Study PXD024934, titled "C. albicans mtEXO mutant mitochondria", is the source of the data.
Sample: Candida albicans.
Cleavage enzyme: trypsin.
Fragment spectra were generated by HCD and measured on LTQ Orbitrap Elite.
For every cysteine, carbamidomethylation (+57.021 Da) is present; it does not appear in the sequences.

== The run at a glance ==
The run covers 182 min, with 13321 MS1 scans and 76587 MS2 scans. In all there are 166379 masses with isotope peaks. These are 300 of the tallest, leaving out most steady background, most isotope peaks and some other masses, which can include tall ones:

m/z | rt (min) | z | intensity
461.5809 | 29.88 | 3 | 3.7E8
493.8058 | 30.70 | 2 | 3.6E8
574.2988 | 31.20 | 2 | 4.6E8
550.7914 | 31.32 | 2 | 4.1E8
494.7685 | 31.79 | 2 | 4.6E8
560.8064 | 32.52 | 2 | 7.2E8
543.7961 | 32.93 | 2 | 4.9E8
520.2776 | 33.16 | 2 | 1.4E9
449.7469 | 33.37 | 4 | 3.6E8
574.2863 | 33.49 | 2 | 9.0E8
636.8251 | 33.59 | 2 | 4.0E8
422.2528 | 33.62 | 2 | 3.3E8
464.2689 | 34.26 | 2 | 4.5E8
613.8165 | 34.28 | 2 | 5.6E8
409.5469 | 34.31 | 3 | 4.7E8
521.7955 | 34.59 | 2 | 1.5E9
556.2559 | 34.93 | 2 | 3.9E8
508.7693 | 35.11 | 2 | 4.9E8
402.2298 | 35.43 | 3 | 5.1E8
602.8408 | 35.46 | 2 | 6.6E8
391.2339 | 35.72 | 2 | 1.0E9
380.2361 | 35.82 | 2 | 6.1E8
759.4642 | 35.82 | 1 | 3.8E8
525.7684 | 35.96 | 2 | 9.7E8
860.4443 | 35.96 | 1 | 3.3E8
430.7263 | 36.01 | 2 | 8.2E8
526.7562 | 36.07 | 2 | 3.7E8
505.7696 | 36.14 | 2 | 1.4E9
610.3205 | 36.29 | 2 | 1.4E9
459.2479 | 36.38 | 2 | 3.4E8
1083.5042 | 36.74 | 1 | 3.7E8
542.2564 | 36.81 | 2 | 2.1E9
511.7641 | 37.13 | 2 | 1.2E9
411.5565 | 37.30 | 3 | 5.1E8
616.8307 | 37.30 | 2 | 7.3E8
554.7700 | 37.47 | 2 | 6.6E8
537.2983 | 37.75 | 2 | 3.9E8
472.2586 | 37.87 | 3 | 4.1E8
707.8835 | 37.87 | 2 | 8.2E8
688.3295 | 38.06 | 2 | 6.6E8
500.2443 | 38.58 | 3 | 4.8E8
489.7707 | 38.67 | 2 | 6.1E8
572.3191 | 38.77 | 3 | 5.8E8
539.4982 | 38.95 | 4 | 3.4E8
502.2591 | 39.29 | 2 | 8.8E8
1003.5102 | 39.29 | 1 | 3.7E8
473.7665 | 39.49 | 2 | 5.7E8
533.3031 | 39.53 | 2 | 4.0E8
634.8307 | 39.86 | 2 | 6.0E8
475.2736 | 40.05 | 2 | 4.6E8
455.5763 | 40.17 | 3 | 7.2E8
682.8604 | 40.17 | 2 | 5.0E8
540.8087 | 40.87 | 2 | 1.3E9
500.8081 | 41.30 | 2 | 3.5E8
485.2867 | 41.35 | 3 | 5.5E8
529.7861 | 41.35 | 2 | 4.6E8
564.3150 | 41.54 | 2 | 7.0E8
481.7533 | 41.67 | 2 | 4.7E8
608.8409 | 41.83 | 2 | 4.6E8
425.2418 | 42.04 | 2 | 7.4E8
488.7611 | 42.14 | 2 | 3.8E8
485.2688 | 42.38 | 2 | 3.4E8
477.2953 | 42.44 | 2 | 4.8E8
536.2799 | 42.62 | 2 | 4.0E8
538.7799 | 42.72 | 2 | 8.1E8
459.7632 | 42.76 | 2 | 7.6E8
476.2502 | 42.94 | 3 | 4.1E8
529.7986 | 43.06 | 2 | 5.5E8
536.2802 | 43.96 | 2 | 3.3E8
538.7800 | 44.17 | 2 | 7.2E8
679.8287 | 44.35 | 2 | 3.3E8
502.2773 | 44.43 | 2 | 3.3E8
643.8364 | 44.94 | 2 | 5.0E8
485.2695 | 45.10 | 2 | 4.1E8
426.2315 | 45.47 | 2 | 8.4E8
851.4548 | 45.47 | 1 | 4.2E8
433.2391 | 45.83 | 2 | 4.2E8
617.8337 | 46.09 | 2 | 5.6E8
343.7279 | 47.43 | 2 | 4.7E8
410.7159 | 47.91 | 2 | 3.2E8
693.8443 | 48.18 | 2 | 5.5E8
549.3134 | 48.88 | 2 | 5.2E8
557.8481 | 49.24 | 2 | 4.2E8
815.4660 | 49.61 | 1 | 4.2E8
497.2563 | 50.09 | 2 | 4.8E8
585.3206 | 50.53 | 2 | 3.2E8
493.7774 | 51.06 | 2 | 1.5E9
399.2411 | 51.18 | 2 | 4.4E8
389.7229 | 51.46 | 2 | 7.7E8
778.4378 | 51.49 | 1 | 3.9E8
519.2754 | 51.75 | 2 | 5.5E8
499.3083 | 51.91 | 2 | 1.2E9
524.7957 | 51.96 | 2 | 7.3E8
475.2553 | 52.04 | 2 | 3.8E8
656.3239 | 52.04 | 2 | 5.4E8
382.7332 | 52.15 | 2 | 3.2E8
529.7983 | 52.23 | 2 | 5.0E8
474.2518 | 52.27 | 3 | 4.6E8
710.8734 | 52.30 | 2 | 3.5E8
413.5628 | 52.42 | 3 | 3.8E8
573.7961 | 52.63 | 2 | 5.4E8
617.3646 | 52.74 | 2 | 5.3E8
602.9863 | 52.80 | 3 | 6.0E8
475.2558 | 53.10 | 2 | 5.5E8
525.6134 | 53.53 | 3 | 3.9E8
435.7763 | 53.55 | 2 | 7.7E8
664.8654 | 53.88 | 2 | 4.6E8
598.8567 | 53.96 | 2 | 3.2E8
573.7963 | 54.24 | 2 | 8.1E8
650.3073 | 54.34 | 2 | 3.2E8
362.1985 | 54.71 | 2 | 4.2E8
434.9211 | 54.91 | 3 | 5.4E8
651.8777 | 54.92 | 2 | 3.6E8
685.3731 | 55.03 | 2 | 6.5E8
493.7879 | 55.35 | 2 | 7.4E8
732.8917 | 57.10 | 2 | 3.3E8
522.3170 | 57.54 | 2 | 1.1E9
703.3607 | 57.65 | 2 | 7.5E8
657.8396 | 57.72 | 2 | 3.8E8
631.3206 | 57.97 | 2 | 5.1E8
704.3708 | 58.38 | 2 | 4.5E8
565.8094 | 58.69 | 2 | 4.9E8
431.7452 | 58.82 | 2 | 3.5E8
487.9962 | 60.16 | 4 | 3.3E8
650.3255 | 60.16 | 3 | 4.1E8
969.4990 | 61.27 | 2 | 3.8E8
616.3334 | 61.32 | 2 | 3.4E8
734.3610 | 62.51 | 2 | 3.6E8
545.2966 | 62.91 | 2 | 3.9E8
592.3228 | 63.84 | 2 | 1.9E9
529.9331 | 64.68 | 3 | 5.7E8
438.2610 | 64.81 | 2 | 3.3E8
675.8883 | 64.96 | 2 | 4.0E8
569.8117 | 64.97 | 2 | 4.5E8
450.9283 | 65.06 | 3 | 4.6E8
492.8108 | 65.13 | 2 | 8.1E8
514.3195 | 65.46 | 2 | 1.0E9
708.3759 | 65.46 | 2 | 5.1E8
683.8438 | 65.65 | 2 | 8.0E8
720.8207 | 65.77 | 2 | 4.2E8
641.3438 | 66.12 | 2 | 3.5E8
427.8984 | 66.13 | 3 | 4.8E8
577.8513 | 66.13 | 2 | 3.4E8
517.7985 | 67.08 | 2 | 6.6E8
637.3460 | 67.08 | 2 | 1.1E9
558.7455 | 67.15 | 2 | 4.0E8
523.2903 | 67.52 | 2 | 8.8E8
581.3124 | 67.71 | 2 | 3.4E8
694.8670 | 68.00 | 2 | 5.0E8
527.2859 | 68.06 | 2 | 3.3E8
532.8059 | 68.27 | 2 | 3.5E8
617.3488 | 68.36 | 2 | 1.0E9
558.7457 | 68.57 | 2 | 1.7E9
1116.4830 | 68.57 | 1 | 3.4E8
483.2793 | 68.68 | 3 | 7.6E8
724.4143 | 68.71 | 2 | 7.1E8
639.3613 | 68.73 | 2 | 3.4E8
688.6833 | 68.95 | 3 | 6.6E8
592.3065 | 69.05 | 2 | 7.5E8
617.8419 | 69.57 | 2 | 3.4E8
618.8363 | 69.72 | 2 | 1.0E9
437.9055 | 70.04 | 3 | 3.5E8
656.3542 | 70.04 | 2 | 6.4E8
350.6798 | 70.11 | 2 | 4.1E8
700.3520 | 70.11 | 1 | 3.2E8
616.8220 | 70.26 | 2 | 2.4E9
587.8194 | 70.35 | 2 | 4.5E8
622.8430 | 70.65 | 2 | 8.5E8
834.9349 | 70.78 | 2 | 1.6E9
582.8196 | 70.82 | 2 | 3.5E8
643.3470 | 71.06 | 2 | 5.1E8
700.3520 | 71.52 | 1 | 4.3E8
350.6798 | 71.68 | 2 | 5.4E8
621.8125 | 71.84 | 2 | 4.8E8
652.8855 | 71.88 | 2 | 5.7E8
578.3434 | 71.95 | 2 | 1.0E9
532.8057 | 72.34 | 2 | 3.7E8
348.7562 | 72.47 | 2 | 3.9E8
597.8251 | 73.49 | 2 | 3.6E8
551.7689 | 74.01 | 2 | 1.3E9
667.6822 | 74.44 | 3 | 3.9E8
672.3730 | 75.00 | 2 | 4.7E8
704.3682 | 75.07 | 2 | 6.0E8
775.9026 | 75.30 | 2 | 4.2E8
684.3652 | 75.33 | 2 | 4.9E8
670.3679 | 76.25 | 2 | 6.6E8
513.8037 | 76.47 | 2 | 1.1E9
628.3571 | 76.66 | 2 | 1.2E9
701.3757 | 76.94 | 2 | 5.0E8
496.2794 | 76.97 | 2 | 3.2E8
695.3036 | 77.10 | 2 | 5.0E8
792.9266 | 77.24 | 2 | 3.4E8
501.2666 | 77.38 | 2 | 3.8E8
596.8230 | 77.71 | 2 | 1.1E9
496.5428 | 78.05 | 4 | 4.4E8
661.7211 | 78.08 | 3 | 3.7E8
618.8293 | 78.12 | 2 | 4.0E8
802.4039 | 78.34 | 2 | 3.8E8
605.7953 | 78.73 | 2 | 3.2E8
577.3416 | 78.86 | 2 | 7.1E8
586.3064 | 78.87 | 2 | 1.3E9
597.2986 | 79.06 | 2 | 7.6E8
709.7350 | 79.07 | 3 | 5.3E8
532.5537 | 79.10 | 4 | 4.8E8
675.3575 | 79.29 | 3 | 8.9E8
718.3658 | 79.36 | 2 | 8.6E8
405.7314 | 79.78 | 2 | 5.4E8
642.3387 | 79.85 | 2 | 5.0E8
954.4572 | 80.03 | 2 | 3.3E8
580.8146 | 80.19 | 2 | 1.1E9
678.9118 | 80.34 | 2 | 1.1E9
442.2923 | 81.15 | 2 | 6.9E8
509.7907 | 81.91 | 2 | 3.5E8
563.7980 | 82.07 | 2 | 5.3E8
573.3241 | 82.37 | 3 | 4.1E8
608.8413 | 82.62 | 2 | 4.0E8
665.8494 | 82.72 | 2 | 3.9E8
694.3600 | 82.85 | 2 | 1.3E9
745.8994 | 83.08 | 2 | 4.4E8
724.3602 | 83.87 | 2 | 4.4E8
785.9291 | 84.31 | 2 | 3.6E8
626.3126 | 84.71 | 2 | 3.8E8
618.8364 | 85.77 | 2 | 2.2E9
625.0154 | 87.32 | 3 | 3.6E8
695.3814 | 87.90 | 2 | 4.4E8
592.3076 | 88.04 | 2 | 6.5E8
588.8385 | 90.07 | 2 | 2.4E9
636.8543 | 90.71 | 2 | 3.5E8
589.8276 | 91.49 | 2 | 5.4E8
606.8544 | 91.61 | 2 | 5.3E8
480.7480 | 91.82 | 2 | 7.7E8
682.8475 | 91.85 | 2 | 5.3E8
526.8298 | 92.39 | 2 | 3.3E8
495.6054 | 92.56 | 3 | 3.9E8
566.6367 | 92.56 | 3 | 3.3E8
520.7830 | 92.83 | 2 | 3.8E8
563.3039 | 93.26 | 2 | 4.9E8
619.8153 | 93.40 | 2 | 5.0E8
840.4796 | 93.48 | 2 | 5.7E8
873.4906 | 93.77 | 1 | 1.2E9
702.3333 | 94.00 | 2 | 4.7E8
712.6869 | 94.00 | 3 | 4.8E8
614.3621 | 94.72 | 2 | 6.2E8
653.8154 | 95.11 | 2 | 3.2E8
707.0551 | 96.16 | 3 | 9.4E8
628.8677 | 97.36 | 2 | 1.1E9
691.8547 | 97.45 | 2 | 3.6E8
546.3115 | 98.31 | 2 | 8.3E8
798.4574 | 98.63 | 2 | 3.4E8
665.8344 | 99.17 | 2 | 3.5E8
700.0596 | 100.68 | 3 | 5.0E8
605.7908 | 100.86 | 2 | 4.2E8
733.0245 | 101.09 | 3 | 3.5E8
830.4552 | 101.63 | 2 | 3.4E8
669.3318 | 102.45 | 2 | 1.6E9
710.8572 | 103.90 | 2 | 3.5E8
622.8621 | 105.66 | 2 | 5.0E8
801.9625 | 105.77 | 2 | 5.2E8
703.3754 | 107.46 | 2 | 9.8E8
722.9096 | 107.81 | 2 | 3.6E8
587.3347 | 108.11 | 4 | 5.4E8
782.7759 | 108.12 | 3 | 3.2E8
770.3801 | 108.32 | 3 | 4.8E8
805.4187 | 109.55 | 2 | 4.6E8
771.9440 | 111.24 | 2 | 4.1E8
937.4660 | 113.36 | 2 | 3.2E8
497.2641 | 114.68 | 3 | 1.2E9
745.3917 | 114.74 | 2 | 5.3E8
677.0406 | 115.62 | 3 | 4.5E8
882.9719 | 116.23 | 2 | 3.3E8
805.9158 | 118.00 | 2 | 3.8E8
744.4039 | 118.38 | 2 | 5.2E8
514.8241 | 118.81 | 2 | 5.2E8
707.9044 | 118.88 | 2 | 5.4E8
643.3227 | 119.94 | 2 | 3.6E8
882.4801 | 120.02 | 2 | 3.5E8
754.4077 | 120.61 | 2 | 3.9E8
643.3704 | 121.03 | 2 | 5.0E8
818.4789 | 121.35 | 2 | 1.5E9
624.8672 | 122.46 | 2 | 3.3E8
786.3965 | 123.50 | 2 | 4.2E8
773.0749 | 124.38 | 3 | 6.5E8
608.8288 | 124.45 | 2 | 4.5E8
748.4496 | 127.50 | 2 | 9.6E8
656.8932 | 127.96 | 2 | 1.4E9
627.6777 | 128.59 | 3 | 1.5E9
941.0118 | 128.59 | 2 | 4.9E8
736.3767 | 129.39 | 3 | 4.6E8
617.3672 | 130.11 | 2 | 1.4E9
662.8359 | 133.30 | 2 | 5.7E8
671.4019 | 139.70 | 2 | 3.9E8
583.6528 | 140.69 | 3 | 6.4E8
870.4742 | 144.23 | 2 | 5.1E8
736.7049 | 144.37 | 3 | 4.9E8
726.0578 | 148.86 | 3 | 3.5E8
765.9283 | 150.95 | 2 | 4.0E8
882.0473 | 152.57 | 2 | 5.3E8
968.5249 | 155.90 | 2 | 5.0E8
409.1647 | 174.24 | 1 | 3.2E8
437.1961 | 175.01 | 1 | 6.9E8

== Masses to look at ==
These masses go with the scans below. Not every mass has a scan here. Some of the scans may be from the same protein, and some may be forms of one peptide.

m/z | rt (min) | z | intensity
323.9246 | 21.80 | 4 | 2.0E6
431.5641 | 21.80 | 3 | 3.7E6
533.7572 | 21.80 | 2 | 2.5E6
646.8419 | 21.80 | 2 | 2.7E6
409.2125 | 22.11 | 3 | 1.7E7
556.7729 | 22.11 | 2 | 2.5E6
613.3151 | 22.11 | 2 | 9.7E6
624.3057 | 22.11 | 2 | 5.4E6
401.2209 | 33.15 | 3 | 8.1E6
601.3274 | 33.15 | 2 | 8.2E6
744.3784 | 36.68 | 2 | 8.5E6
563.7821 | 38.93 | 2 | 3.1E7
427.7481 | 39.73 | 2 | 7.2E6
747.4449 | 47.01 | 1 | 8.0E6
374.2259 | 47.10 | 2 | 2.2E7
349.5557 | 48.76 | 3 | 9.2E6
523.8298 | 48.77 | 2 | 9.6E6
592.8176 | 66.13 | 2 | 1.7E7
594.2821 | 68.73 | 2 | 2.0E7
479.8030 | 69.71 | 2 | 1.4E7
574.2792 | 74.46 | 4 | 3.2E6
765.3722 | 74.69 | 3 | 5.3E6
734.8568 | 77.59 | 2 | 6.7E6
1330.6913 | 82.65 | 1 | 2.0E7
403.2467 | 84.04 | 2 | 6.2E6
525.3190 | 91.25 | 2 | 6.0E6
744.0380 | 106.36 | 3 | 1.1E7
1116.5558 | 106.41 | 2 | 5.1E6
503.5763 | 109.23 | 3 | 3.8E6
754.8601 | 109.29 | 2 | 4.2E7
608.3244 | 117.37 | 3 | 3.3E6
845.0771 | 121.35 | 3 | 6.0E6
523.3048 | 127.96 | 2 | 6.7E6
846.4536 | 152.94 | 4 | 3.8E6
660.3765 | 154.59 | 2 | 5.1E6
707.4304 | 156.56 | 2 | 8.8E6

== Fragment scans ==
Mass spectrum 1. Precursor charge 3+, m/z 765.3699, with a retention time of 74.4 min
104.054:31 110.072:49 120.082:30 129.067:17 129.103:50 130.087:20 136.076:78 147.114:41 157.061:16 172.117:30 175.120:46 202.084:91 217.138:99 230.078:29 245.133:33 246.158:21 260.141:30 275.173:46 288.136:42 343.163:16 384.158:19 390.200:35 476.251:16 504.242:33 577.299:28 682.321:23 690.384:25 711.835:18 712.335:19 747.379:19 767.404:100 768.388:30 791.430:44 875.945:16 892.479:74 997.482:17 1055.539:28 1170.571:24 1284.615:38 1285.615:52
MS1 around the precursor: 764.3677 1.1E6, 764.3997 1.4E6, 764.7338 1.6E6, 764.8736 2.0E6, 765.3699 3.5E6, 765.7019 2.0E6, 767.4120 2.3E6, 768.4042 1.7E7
Identified fragments: y1 at 175.120 | y11 at 1285.615 | y13++ at 768.388 | y17++ at 997.482 | b2 at 202.084 | b13++ at 711.835 | int(VNE) at 343.163 | M immonium at 104.054 | H immonium at 110.072 | b13++ isotope at 712.335
Likeliest peptide: SNVDETILHAVNEHDEMGKR
Chance of being right: 0.90

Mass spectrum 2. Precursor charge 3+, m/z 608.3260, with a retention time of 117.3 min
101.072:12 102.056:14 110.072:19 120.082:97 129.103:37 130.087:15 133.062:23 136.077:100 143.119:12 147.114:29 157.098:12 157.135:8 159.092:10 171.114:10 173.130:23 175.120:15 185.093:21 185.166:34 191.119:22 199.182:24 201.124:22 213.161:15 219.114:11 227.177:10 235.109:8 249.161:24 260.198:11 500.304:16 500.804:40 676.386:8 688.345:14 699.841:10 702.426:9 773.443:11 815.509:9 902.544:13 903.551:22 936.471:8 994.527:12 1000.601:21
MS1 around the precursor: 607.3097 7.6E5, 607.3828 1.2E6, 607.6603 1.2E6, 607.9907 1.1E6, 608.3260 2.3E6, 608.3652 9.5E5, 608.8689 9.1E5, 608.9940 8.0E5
Identified fragments: y1 at 147.114 | b2 at 227.177 | b13++ at 688.345 | y1-H2O at 129.103 | y1-NH3 at 130.087 | a2 at 199.182 | Q immonium at 101.072 | E immonium at 102.056
Likeliest peptide: LISSLNSSKGMQETLSK
Chance of being right: 0.45

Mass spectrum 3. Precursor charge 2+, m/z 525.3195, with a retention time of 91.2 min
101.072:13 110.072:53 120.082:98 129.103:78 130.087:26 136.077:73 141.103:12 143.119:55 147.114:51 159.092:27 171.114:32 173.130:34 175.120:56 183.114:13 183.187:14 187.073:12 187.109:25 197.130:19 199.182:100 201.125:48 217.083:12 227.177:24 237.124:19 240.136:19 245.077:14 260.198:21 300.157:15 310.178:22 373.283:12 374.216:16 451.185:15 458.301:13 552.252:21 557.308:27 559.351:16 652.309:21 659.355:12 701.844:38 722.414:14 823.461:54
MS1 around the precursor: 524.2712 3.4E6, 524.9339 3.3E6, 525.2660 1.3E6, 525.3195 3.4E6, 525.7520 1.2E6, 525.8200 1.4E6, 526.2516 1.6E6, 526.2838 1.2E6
Identified fragments: y1 at 147.114 | y2 at 260.198 | y3 at 373.283 | y5 at 559.351 | y6 at 722.414 | y7 at 823.461 | b2 at 227.177 | y1-H2O at 129.103 | y1-NH3 at 130.087 | a2 at 199.182 | int(GEL) at 300.157 | int(TYGE) at 451.185 | Y immonium at 136.077
Likeliest peptide: IITYGELLK
Chance of being right: 0.99

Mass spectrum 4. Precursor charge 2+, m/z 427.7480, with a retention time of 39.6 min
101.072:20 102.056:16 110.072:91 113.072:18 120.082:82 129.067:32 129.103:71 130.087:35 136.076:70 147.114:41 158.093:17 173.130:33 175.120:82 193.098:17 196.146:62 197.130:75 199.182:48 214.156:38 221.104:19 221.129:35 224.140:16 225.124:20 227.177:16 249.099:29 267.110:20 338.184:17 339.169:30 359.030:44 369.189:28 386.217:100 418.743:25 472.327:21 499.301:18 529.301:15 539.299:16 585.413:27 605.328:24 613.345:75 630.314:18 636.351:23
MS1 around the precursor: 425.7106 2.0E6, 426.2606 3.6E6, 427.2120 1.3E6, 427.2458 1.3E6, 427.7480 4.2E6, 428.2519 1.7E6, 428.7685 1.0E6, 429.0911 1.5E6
Identified fragments: y1 at 175.120 | y3 at 386.217 | y4 at 499.301 | y5 at 613.345 | y1-NH3 at 158.093 | y3-NH3 at 369.189 | b2-H2O at 224.140 | b2-NH3 at 225.124 | b3-H2O at 338.184 | b3-NH3 at 339.169 | a1 at 101.072 | a2 at 214.156 | p-H2O++ at 418.743
Likeliest peptide: QINLPNR
Chance of being right: 0.50
Lower-ranked matches: QINIPNR (confidence 0.50)
The I/L forms fit the peaks equally well.

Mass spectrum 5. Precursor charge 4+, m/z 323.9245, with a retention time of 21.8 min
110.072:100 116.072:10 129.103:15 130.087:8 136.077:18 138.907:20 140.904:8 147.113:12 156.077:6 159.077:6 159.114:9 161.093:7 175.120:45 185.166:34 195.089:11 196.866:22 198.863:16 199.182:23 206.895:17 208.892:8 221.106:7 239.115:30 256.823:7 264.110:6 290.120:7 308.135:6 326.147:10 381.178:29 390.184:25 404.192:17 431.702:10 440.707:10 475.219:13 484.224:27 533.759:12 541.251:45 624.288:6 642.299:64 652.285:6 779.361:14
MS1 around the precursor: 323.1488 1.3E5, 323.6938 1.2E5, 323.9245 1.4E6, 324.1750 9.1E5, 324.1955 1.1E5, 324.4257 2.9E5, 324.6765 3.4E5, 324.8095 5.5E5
Identified fragments: y1 at 175.120 | y3 at 404.192 | y4 at 541.251 | y5 at 642.299 | y6 at 779.361 | y6++ at 390.184 | y7++ at 440.707 | y8++ at 484.224 | y9++ at 533.759 | y5-H2O at 624.288 | y6-H2O++ at 381.178 | y7-H2O++ at 431.702 | y8-H2O++ at 475.219 | a2 at 199.182 | int(TH-H2O) at 221.106 | int(TH) at 239.115 | int(STH-H2O) at 308.135 | int(STH) at 326.147 | H immonium at 110.072
Likeliest peptide: IIVSTHTHNDR
Chance of being right: 0.99

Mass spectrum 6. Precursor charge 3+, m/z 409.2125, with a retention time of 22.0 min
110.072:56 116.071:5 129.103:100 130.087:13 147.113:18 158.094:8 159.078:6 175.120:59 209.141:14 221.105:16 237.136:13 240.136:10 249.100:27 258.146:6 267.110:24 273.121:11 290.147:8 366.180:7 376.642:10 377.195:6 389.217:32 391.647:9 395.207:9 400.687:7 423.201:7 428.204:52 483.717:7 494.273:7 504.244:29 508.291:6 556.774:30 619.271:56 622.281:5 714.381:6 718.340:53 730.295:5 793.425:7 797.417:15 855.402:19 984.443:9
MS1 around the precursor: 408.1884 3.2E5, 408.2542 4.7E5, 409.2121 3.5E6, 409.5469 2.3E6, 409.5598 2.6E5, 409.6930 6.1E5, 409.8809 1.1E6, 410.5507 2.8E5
Identified fragments: y1 at 175.120 | y2 at 290.147 | y3 at 389.217 | y4 at 504.244 | y5 at 619.271 | y6 at 718.340 | y7 at 855.402 | y7++ at 428.204 | y8 at 984.443 | y9++ at 556.774 | b4 at 508.291 | y1-NH3 at 158.094 | y2-NH3 at 273.121 | y8-H2O++ at 483.717 | int(HV-CO) at 209.141 | int(HV) at 237.136 | int(KE-H2O) at 240.136 | int(EH-H2O) at 249.100 | int(KE) at 258.146 | int(EH) at 267.110 | int(EHV) at 366.180 | int(KEH-H2O) at 377.195 | int(KEH) at 395.207 | int(KEHV) at 494.273 | H immonium at 110.072
Likeliest peptide: IKEHVDDVDR
Chance of being right: 0.99

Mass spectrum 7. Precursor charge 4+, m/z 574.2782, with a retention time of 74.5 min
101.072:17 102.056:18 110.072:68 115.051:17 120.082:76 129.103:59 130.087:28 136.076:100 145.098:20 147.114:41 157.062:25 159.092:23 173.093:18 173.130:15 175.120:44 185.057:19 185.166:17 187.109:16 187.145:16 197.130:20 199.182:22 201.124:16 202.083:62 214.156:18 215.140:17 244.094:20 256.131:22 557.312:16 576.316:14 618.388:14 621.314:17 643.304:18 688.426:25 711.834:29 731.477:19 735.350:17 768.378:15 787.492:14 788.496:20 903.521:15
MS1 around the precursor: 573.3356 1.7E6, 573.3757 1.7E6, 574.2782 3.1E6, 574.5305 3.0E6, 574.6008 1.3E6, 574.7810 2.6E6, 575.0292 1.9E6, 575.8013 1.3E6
Same neutral mass as scan 1, in a different charge state and at about the same time. The peaks in common include scan 1's b2, y1 and y13++.
Identified fragments: y1 at 175.120 | y6 at 735.350 | y11++ at 643.304 | y12++ at 711.834 | y13++ at 768.378 | b2 at 202.083 | b2-NH3 at 185.057 | E immonium at 102.056 | H immonium at 110.072
Likeliest peptide: SNVDETILHAVNEHDEMGKR
Chance of being right: 0.90

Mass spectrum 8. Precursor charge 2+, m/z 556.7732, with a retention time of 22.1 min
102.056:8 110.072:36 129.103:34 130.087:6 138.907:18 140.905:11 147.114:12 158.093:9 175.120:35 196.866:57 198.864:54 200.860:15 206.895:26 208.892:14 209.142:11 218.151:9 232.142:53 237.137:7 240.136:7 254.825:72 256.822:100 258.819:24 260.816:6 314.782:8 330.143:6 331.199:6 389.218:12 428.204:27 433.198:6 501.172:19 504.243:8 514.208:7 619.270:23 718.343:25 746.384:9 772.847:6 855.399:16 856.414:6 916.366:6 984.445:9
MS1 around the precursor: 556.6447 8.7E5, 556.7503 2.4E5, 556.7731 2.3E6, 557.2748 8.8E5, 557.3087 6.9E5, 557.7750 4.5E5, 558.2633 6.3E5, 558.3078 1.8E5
Relative to scan 6, this peptide measures about 113.08 Da lighter. The two peak together, so the shorter may have broken off the longer in the ion source. The peaks in common include that scan's y1, y3, y4, y5, y6, y7, y7++ and y8.
Identified fragments: y1 at 175.120 | y3 at 389.218 | y4 at 504.243 | y5 at 619.270 | y6 at 718.343 | y7 at 855.399 | y7++ at 428.204 | y8 at 984.445 | y1-NH3 at 158.093 | b2-H2O at 240.136 | E immonium at 102.056 | H immonium at 110.072
Likeliest peptide: KEHVDDVDR
Chance of being right: 0.99

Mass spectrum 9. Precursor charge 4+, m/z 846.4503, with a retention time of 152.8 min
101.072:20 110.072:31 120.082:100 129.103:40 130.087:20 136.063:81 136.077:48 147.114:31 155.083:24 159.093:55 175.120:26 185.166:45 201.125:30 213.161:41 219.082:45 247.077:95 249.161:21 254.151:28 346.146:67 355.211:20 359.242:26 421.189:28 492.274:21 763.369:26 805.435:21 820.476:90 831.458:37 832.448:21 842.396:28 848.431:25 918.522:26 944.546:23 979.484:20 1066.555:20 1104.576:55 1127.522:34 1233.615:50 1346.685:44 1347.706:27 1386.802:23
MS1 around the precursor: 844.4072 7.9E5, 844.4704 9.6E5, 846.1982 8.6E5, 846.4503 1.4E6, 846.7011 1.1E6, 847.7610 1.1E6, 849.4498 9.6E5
Identified fragments: y1 at 147.114 | y3 at 355.211 | y4 at 492.274 | y7 at 805.435 | y8 at 918.522 | y12 at 1386.802 | y15++ at 820.476 | b2 at 213.161 | b8 at 842.396 | b11 at 1127.522 | y1-H2O at 129.103 | y1-NH3 at 130.087 | y2-NH3 at 201.125 | a2 at 185.166 | int(PGV) at 254.151 | Q immonium at 101.072 | H immonium at 110.072
Likeliest peptide: VLAGEEDQLGDISTLSNPGVVQQIIDVVHHAK via the M+1 peak
Chance of being right: 0.80
Lower-ranked matches: VLAGEEDQLGDISTLSN[Deamidated]PGVVQQIIDVVHHAK (confidence 0.05)
Deamidation and a 13C precursor both add about 1 Da.

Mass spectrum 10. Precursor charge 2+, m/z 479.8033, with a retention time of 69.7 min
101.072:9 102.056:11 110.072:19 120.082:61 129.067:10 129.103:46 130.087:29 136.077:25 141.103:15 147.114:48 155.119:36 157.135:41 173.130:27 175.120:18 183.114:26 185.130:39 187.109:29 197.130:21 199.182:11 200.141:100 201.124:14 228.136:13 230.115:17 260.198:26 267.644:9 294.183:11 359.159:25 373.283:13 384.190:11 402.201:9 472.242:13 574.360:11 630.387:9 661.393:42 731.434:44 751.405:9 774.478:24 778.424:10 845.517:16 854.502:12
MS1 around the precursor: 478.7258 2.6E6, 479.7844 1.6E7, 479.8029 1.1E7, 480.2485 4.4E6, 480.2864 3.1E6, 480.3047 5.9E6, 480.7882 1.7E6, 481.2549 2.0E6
Identified fragments: y1 at 147.114 | y2 at 260.198 | y3 at 373.283 | y6 at 574.360 | y7 at 661.393 | y8 at 774.478 | y9 at 845.517 | b2 at 185.130 | y1-H2O at 129.103 | y1-NH3 at 130.087 | a2 at 157.135
Likeliest peptide: IAISGGSLIK
Chance of being right: 0.99

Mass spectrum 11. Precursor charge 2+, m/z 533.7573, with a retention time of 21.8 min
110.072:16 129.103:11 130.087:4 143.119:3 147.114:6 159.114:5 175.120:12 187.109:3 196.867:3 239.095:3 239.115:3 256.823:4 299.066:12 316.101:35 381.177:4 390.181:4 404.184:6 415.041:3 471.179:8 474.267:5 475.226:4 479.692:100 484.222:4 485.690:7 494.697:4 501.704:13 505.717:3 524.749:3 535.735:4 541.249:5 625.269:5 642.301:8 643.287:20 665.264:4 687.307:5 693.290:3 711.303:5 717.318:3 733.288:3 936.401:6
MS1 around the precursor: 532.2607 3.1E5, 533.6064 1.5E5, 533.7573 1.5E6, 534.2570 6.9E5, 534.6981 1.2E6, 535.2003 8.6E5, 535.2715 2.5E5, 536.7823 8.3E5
Relative to scan 5, the neutral mass is about 226.17 Da lighter. The two peak together, so the shorter may have broken off the longer in the ion source. Shared peaks include that scan's y1, y4, y5, y6++ and y8++.
Identified fragments: y1 at 175.120 | y4 at 541.249 | y5 at 642.301 | y6++ at 390.181 | y8++ at 484.222 | b2 at 187.109 | y5-NH3 at 625.269 | y6-H2O++ at 381.177 | a2 at 159.114 | p-H2O++ at 524.749 | H immonium at 110.072
Likeliest peptide: VSTHTHNDR
Chance of being right: 0.99

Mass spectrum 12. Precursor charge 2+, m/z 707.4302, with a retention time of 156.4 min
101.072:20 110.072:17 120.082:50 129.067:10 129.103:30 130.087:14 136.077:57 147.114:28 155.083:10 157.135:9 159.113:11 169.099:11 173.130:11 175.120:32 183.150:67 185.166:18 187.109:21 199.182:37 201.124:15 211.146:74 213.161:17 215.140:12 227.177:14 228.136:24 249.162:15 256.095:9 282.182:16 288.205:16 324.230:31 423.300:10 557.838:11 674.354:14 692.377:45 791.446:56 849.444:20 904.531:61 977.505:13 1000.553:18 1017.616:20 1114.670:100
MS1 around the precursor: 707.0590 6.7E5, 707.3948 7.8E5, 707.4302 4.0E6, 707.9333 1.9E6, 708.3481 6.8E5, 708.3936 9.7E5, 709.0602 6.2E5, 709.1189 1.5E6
Identified fragments: y1 at 175.120 | y2 at 288.205 | y5 at 692.377 | y6 at 791.446 | y7 at 904.531 | y8 at 1017.616 | y9 at 1114.670 | y9++ at 557.838 | b2 at 187.109 | b2-H2O at 169.099 | b3-H2O at 282.182 | a2 at 159.113 | int(SI-CO) at 173.130 | int(IP-CO) at 183.150 | int(IV-CO) at 185.166 | int(LI-CO) at 199.182 | int(SI) at 201.124 | int(IP) at 211.146 | int(IV) at 213.161 | int(LI) at 227.177 | int(IPL) at 324.230 | int(PLIV) at 423.300 | Q immonium at 101.072 | F immonium at 120.082
Likeliest peptide: VSIPLIVFQELR
Chance of being right: 0.99

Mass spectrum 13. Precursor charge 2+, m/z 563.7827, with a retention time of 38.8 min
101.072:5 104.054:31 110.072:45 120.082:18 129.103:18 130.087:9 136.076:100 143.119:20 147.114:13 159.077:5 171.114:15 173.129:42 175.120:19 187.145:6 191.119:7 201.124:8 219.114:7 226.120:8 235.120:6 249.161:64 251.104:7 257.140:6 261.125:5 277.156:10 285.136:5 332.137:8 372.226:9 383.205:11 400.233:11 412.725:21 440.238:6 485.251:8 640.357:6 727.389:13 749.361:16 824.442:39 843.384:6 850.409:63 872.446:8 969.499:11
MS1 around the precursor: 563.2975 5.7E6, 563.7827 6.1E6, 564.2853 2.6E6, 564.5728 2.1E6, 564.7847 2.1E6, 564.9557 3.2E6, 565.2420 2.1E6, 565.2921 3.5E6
Identified fragments: y1 at 175.120 | y3 at 400.233 | y6 at 749.361 | y7 at 850.409 | b2 at 277.156 | y3-NH3 at 383.205 | a2 at 249.161 | int(TG) at 159.077 | int(PQ) at 226.120 | int(YP) at 261.125 | Q immonium at 101.072 | Y immonium at 136.076
Likeliest peptide: YITGEYPQR
Chance of being right: 0.99

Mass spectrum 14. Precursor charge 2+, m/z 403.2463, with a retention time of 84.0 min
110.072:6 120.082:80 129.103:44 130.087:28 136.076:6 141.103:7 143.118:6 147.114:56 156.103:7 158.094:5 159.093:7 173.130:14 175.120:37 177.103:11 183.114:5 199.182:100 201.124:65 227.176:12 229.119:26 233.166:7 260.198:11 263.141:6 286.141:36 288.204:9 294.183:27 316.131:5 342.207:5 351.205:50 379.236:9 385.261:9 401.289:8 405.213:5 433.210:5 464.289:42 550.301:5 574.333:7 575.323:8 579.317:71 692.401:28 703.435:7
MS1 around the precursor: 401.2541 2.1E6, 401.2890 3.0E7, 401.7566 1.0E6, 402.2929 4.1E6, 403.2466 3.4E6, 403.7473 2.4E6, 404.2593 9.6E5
Identified fragments: y1 at 147.114 | y2 at 294.183 | y3 at 351.205 | y4 at 464.289 | y5 at 579.317 | y6 at 692.401 | b2 at 227.176 | b3 at 342.207 | y1-H2O at 129.103 | y1-NH3 at 130.087 | a2 at 199.182 | int(ID-CO) at 201.124 | int(ID) at 229.119 | int(DIG) at 286.141 | int(DIGF) at 433.210 | F immonium at 120.082
Likeliest peptide: LIDIGFK
Chance of being right: 0.99

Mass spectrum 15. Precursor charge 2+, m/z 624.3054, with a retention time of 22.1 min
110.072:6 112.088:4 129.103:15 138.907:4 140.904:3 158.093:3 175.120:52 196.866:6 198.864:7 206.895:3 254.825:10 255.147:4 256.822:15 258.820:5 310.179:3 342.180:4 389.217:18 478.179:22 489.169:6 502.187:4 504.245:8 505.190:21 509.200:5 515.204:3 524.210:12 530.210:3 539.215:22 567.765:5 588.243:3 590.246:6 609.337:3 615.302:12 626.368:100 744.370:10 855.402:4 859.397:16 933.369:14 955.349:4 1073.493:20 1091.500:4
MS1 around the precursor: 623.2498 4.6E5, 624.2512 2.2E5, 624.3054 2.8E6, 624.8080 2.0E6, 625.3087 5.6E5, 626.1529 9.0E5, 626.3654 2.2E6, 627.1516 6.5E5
Relative to scan 6, the neutral mass is about 21.98 Da heavier. Recurring here: that scan's y1, y3, y4 and y7. Shifted by that mass, divided by the ion's charge: scan 6's y9++ to 567.765.
Identified fragments: y1 at 175.120 | y3 at 389.217 | y4 at 504.245 | y7 at 855.402 | y9++ at 567.765 | b6 at 744.370 | b7 at 859.397 | b9 at 1073.493 | y1-NH3 at 158.093 | p-H2O++ at 615.302 | H immonium at 110.072 | R-NH3 immonium at 112.088
Likeliest peptide: IKEHVDDVDR plus a sodium ion in place of a proton (+21.982 Da), site not determined
Chance of being right: 0.90

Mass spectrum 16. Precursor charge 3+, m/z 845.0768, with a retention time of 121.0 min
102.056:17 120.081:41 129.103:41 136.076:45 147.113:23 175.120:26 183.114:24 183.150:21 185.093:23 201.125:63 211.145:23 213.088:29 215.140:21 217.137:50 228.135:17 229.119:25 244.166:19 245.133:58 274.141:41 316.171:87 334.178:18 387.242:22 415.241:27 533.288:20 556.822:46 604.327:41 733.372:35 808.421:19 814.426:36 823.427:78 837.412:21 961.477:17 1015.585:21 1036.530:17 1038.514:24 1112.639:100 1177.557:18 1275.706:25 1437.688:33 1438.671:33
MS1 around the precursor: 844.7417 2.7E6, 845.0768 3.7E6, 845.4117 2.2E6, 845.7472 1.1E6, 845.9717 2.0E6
Identified fragments: y1 at 175.120 | y4 at 533.288 | y5 at 604.327 | y6 at 733.372 | y8 at 961.477 | y10 at 1177.557 | y12 at 1437.688 | y18++ at 1038.514 | b2 at 229.119 | a1 at 102.056 | a2 at 201.125 | int(AML) at 316.171 | Y immonium at 136.076
Likeliest peptide: EVNNPLNDKAPYSEDLEAMLNR via the M+1 peak
Chance of being right: 0.80

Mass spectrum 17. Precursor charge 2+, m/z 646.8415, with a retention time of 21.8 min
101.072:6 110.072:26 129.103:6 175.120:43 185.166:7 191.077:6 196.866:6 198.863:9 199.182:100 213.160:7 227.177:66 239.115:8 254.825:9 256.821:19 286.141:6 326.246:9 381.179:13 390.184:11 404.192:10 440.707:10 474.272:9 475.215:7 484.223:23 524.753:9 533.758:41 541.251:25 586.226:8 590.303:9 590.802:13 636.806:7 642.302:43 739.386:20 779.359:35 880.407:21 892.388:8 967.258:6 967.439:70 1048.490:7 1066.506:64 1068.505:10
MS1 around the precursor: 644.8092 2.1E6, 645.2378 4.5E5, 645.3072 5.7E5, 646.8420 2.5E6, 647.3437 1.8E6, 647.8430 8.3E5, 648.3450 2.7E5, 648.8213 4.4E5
Same neutral mass as scan 5, in a different charge state and at about the same time. Recurring here: scan 5's y3, y4, y5, y6, y6++, y7++, y8++ and y9++.
Identified fragments: y1 at 175.120 | y3 at 404.192 | y4 at 541.251 | y5 at 642.302 | y6 at 779.359 | y6++ at 390.184 | y7 at 880.407 | y7++ at 440.707 | y8 at 967.439 | y8++ at 484.223 | y9 at 1066.506 | y9++ at 533.758 | y10++ at 590.303 | b2 at 227.177 | b3 at 326.246 | y6-H2O++ at 381.179 | y8-H2O++ at 475.215 | y9-H2O at 1048.490 | y9-H2O++ at 524.753 | a2 at 199.182 | int(IV-CO) at 185.166 | int(IV) at 213.160 | int(TH) at 239.115 | H immonium at 110.072
Likeliest peptide: IIVSTHTHNDR
Chance of being right: 0.99

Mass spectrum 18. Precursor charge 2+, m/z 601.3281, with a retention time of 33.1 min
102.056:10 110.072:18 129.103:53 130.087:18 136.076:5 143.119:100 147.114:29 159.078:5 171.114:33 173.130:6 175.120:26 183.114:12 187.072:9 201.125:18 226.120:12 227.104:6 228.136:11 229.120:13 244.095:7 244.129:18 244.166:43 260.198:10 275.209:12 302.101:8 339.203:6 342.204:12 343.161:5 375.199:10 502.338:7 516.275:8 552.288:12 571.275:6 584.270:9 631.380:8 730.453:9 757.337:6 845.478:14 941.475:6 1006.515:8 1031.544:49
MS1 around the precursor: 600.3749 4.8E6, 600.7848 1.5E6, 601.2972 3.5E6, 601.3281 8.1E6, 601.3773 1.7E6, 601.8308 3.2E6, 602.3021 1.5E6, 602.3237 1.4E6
Identified fragments: y1 at 147.114 | y2 at 275.209 | y4 at 502.338 | y5 at 631.380 | y6 at 730.453 | y7 at 845.478 | y9 at 1031.544 | y9++ at 516.275 | b2 at 171.114 | b3 at 228.136 | b6 at 571.275 | y1-H2O at 129.103 | y1-NH3 at 130.087 | a2 at 143.119 | int(GE-CO) at 159.078 | int(GE) at 187.072 | int(VE-CO) at 201.125 | int(VE) at 229.120 | int(EN) at 244.095 | int(GED) at 302.101 | int(VEN) at 343.161 | E immonium at 102.056
Likeliest peptide: AVGEDVENIKK
Chance of being right: 0.99

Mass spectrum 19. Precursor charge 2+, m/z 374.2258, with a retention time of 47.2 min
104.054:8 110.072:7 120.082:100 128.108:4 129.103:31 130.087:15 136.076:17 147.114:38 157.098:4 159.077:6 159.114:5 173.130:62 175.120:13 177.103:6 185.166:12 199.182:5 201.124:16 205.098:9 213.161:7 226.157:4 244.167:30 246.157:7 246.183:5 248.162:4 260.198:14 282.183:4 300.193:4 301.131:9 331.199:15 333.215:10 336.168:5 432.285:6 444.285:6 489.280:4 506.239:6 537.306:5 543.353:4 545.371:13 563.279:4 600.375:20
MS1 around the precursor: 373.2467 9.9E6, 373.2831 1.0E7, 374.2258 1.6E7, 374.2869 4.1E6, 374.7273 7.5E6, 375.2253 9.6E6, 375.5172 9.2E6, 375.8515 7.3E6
Identified fragments: y1 at 147.114 | y2 at 244.167 | y3 at 331.199 | y4 at 444.285 | y5 at 543.353 | y6 at 600.375 | b2 at 205.098 | y1-H2O at 129.103 | y1-NH3 at 130.087 | y2-H2O at 226.157 | a2 at 177.103 | int(GV) at 157.098 | int(IS-CO) at 173.130 | int(VI-CO) at 185.166 | int(IS) at 201.124 | int(VI) at 213.161 | int(VIS-H2O) at 282.183 | int(VIS) at 300.193 | F immonium at 120.082
Likeliest peptide: FGVISPK
Chance of being right: 0.99

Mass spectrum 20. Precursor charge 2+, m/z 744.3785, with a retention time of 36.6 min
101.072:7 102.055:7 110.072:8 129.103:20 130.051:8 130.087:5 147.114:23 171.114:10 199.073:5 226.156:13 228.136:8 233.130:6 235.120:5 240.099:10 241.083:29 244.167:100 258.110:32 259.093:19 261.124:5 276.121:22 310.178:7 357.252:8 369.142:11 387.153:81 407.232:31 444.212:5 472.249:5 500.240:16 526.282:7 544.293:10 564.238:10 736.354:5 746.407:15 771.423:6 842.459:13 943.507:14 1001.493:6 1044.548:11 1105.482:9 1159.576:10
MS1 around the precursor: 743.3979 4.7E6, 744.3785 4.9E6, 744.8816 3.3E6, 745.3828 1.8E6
Identified fragments: y1 at 147.114 | y2 at 310.178 | y3 at 407.232 | y4 at 544.293 | y6 at 771.423 | y7 at 842.459 | y8 at 943.507 | y9 at 1044.548 | y10 at 1159.576 | b2 at 171.114 | b3 at 228.136 | b5 at 444.212 | y1-H2O at 129.103 | y1-NH3 at 130.087 | y4-H2O at 526.282 | Q immonium at 101.072 | H immonium at 110.072
Likeliest peptide: LGGTDTTAQVHPYK
Chance of being right: 0.99

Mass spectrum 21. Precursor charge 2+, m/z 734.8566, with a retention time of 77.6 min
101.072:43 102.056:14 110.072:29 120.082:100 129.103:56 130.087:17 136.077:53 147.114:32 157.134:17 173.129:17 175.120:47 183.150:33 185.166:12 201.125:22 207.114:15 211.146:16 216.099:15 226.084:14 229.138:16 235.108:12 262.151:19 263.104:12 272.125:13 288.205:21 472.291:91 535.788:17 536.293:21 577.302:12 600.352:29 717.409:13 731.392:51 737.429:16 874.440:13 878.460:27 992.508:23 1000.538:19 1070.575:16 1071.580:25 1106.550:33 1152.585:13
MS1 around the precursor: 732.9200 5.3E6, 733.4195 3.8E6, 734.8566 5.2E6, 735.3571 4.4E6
Identified fragments: y1 at 175.120 | y2 at 262.151 | y4 at 472.291 | y5 at 600.352 | y6 at 731.392 | y7 at 878.460 | y8 at 992.508 | y9 at 1106.550 | b2 at 235.108 | a2 at 207.114 | int(IS-CO) at 173.129 | int(PI-CO) at 183.150 | int(IS) at 201.125 | int(PI) at 211.146 | int(SQ) at 216.099 | Q immonium at 101.072 | F immonium at 120.082
Likeliest peptide: FSQNNFMQPISR
Chance of being right: 0.99

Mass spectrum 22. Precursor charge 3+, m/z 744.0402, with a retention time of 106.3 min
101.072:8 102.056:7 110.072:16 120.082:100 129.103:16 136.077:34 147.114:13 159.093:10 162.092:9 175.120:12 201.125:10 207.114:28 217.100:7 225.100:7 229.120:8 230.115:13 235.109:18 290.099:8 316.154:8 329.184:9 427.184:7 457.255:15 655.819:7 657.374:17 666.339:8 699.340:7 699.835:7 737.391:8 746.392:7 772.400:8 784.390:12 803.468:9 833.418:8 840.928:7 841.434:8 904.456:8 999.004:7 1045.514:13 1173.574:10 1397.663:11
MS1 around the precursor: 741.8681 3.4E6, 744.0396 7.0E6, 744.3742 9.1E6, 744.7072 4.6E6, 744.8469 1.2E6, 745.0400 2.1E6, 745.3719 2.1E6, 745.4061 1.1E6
Identified fragments: y1 at 175.120 | y4 at 457.255 | y6 at 657.374 | y7 at 772.400 | y9 at 1045.514 | y10 at 1173.574 | y11++ at 655.819 | y12 at 1397.663 | y12++ at 699.340 | y14++ at 784.390 | y15++ at 840.928 | b2 at 235.109 | b2-H2O at 217.100 | a2 at 207.114 | int(SI) at 201.125 | int(SH) at 225.100 | int(DL) at 229.120 | int(SSD) at 290.099 | int(SDL) at 316.154 | Q immonium at 101.072 | H immonium at 110.072 | F immonium at 120.082 | W immonium at 159.093 | y12++ isotope at 699.835 | y15++ isotope at 841.434
Likeliest peptide: FSSDLIAVSHQSWDSIGPQR
Chance of being right: 0.99

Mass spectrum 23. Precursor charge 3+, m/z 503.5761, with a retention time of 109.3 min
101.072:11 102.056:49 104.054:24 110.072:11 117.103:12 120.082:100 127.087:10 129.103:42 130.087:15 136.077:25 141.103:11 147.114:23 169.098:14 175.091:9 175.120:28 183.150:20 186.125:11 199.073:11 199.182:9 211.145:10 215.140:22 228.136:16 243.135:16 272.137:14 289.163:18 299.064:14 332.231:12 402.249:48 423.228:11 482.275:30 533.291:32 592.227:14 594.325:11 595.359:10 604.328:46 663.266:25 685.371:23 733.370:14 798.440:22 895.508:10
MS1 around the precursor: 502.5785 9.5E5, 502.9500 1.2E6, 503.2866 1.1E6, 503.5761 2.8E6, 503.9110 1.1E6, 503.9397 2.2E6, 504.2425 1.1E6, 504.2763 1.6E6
Identified fragments: y1 at 175.120 | y2 at 289.163 | y3 at 402.249 | y4 at 533.291 | y5 at 604.328 | y6 at 733.370 | b2 at 169.098 | b6 at 663.266 | y2-NH3 at 272.137 | a2 at 141.103 | int(PYSED) at 592.227 | E immonium at 102.056 | M immonium at 104.054 | Y immonium at 136.077
Likeliest peptide: APYSEDLEAMLNR
Chance of being right: 0.99

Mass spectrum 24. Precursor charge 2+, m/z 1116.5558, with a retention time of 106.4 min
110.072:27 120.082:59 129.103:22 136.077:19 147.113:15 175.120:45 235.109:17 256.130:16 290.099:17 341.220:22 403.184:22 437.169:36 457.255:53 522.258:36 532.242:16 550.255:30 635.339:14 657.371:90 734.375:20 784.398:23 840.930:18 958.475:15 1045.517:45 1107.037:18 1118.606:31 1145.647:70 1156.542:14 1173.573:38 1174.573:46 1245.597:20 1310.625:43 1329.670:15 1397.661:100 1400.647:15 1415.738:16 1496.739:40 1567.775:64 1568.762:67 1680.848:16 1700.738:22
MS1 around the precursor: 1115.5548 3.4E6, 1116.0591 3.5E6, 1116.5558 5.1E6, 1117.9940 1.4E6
Identified fragments: y1 at 175.120 | y4 at 457.255 | y6 at 657.371 | y8 at 958.475 | y9 at 1045.517 | y10 at 1173.573 | y11 at 1310.625 | y12 at 1397.661 | y13 at 1496.739 | y14 at 1567.775 | y14++ at 784.398 | y15 at 1680.848 | y15++ at 840.930 | b2 at 235.109 | b4 at 437.169 | b5 at 550.255 | b7 at 734.375 | y10-NH3 at 1156.542 | b5-H2O at 532.242 | a5 at 522.258 | p-NH3++ at 1107.037 | int(SSD) at 290.099 | int(SSDL) at 403.184 | H immonium at 110.072 | F immonium at 120.082 | y10 isotope at 1174.573
Likeliest peptide: FSSDLIAVSHQSWDSIGPQR via the M+2 peak
Chance of being right: 0.99

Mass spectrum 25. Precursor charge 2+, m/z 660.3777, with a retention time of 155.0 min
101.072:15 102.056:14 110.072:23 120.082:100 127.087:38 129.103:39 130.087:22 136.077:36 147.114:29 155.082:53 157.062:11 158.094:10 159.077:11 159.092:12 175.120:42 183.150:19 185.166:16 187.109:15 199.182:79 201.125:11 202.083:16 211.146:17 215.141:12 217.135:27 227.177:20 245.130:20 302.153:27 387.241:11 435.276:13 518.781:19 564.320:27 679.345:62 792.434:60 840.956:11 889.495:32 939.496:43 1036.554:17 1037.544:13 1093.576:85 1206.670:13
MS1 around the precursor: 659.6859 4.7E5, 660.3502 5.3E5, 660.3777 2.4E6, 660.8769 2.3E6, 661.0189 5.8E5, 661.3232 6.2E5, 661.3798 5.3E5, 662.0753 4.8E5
Identified fragments: y1 at 175.120 | y3 at 435.276 | y4 at 564.320 | y5 at 679.345 | y6 at 792.434 | y7 at 939.496 | y8 at 1036.554 | y8++ at 518.781 | y9 at 1093.576 | y10 at 1206.670 | b2 at 227.177 | y1-NH3 at 158.094 | a2 at 199.182 | int(GP-CO) at 127.087 | int(GP) at 155.082 | int(PF-CO) at 217.135 | int(PF) at 245.130 | int(GPF) at 302.153 | E immonium at 102.056 | F immonium at 120.082
Likeliest peptide: ILGPFIDEFLR
Chance of being right: 0.99

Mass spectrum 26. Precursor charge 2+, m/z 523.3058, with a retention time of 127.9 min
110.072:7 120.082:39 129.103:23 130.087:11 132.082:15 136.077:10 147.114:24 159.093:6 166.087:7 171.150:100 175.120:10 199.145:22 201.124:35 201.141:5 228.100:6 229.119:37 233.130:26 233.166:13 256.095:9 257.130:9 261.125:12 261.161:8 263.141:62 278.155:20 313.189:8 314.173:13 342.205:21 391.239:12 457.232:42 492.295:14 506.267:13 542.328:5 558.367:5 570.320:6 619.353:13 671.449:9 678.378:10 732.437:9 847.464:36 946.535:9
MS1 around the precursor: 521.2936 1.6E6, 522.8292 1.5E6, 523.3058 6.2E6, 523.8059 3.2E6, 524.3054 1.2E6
Identified fragments: y1 at 147.114 | y2 at 278.155 | y3 at 391.239 | y4 at 506.267 | y5 at 619.353 | y6 at 732.437 | y7 at 847.464 | y8 at 946.535 | b2 at 199.145 | b3 at 314.173 | y1-H2O at 129.103 | y1-NH3 at 130.087 | y2-NH3 at 261.125 | a2 at 171.150 | int(DIL) at 342.205 | int(DILD) at 457.232
Likeliest peptide: VVDILDIMK
Chance of being right: 0.99

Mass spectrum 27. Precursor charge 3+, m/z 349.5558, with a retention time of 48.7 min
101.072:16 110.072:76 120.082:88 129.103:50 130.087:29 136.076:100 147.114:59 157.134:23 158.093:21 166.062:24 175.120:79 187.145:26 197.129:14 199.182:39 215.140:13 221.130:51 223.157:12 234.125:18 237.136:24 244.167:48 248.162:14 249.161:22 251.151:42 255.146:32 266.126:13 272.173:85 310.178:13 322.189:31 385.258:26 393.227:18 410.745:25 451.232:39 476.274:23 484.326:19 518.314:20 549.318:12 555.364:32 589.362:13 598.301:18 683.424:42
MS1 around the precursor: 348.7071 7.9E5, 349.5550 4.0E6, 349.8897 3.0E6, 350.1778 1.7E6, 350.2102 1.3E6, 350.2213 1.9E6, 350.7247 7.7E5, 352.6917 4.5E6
Identified fragments: y1 at 175.120 | y2 at 272.173 | y3 at 385.258 | y5 at 555.364 | y6 at 683.424 | y7++ at 410.745 | b5 at 549.318 | y1-NH3 at 158.093 | y2-NH3 at 255.146 | a2 at 199.182 | Q immonium at 101.072 | H immonium at 110.072
Likeliest peptide: ILHQGLLPR
Chance of being right: 0.99

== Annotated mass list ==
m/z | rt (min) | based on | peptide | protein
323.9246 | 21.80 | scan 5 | IIVSTHTHNDR | LEU4
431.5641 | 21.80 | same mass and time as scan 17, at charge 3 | IIVSTHTHNDR | LEU4
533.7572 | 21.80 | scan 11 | VSTHTHNDR | LEU4
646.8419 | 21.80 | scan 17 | IIVSTHTHNDR | LEU4
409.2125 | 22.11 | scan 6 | IKEHVDDVDR | PXP2
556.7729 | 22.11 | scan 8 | KEHVDDVDR | PXP2
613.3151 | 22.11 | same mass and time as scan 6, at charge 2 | IKEHVDDVDR | PXP2
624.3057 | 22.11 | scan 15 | IKEHVDDVDR plus a sodium ion in place of a proton (+21.982 Da), site not determined | PXP2
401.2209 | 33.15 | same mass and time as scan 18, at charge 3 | AVGEDVENIKK | ACS1
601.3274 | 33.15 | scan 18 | AVGEDVENIKK | ACS1
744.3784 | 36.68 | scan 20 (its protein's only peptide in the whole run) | LGGTDTTAQVHPYK | FAD dependent oxidoreductase domain-containing protein (A0A1D8PEZ9) (rests on one peptide)
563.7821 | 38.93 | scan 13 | YITGEYPQR | PXP2
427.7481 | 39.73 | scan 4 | QINLPNR (I or L uncertain) | LEU4
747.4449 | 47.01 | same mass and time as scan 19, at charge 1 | FGVISPK | PXP2
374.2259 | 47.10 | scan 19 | FGVISPK | PXP2
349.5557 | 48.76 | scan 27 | ILHQGLLPR | Glucosamine/galactosamine-6-phosphate isomerase domain-containing protein (Q59YH1)
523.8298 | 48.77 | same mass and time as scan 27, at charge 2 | ILHQGLLPR | Glucosamine/galactosamine-6-phosphate isomerase domain-containing protein (Q59YH1)
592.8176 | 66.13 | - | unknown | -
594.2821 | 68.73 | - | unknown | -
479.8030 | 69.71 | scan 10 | IAISGGSLIK | Glucosamine/galactosamine-6-phosphate isomerase domain-containing protein (Q59YH1)
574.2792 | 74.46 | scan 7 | SNVDETILHAVNEHDEMGKR | PIN domain-containing protein (A0A1D8PL84)
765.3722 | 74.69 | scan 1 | SNVDETILHAVNEHDEMGKR | PIN domain-containing protein (A0A1D8PL84)
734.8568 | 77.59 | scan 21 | FSQNNFMQPISR | PIN domain-containing protein (A0A1D8PL84)
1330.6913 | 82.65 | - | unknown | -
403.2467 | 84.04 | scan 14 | LIDIGFK | LEU4
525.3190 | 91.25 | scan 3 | IITYGELLK | ACS1
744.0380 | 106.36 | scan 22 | FSSDLIAVSHQSWDSIGPQR | PXP2
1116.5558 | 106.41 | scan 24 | FSSDLIAVSHQSWDSIGPQR via the M+2 peak | PXP2
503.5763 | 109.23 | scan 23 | APYSEDLEAMLNR | PXP2
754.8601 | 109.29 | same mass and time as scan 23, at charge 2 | APYSEDLEAMLNR | PXP2
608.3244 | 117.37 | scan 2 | LISSLNSSKGMQETLSK (only a guess) | TRS33, if the peptide is right
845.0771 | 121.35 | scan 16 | EVNNPLNDKAPYSEDLEAMLNR via the M+1 peak (uncertain) | PXP2, if the peptide is right
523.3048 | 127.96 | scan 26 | VVDILDIMK | TRS33
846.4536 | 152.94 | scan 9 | VLAGEEDQLGDISTLSNPGVVQQIIDVVHHAK via the M+1 peak (uncertain) | ACS1
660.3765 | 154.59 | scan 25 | ILGPFIDEFLR | PXP2
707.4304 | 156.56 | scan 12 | VSIPLIVFQELR | PIN domain-containing protein (A0A1D8PL84)

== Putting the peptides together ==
- Scans 1, 7, 12 and 21: 3 peptides of PIN domain-containing protein (CAALFM_C401020CA, A0A1D8PL84). These scans cover residues 889-900, 1037-1048 and 1105-1124 of its 1200 residues.
- Scans 3, 9 and 18: 3 peptides of Acetyl-coenzyme A synthetase 1 (ACS1, O94049). These scans cover residues 128-136, 592-602 and 643-674 of its 675 residues.
- Scans 4, 5, 11, 14 and 17: 4 peptides of 2-isopropylmalate synthase (LEU4, Q5AB86). These scans cover residues 35-41, 82-88 and 261-271 of its 579 residues.
- Scans 6, 8, 13, 15, 19, 22, 23, 24 and 25: 7 peptides of Acyl-coenzyme A oxidase (PXP2, Q5AJD6). These scans cover residues 523-532, 544-563, 609-626, 630-638 and 691-703 of its 724 residues. Scan 16 may belong here too.
- Scans 10 and 27: 2 peptides of Glucosamine/galactosamine-6-phosphate isomerase domain-containing protein (CAALFM_C209970CA, Q59YH1). These scans cover residues 120-138 of its 347 residues.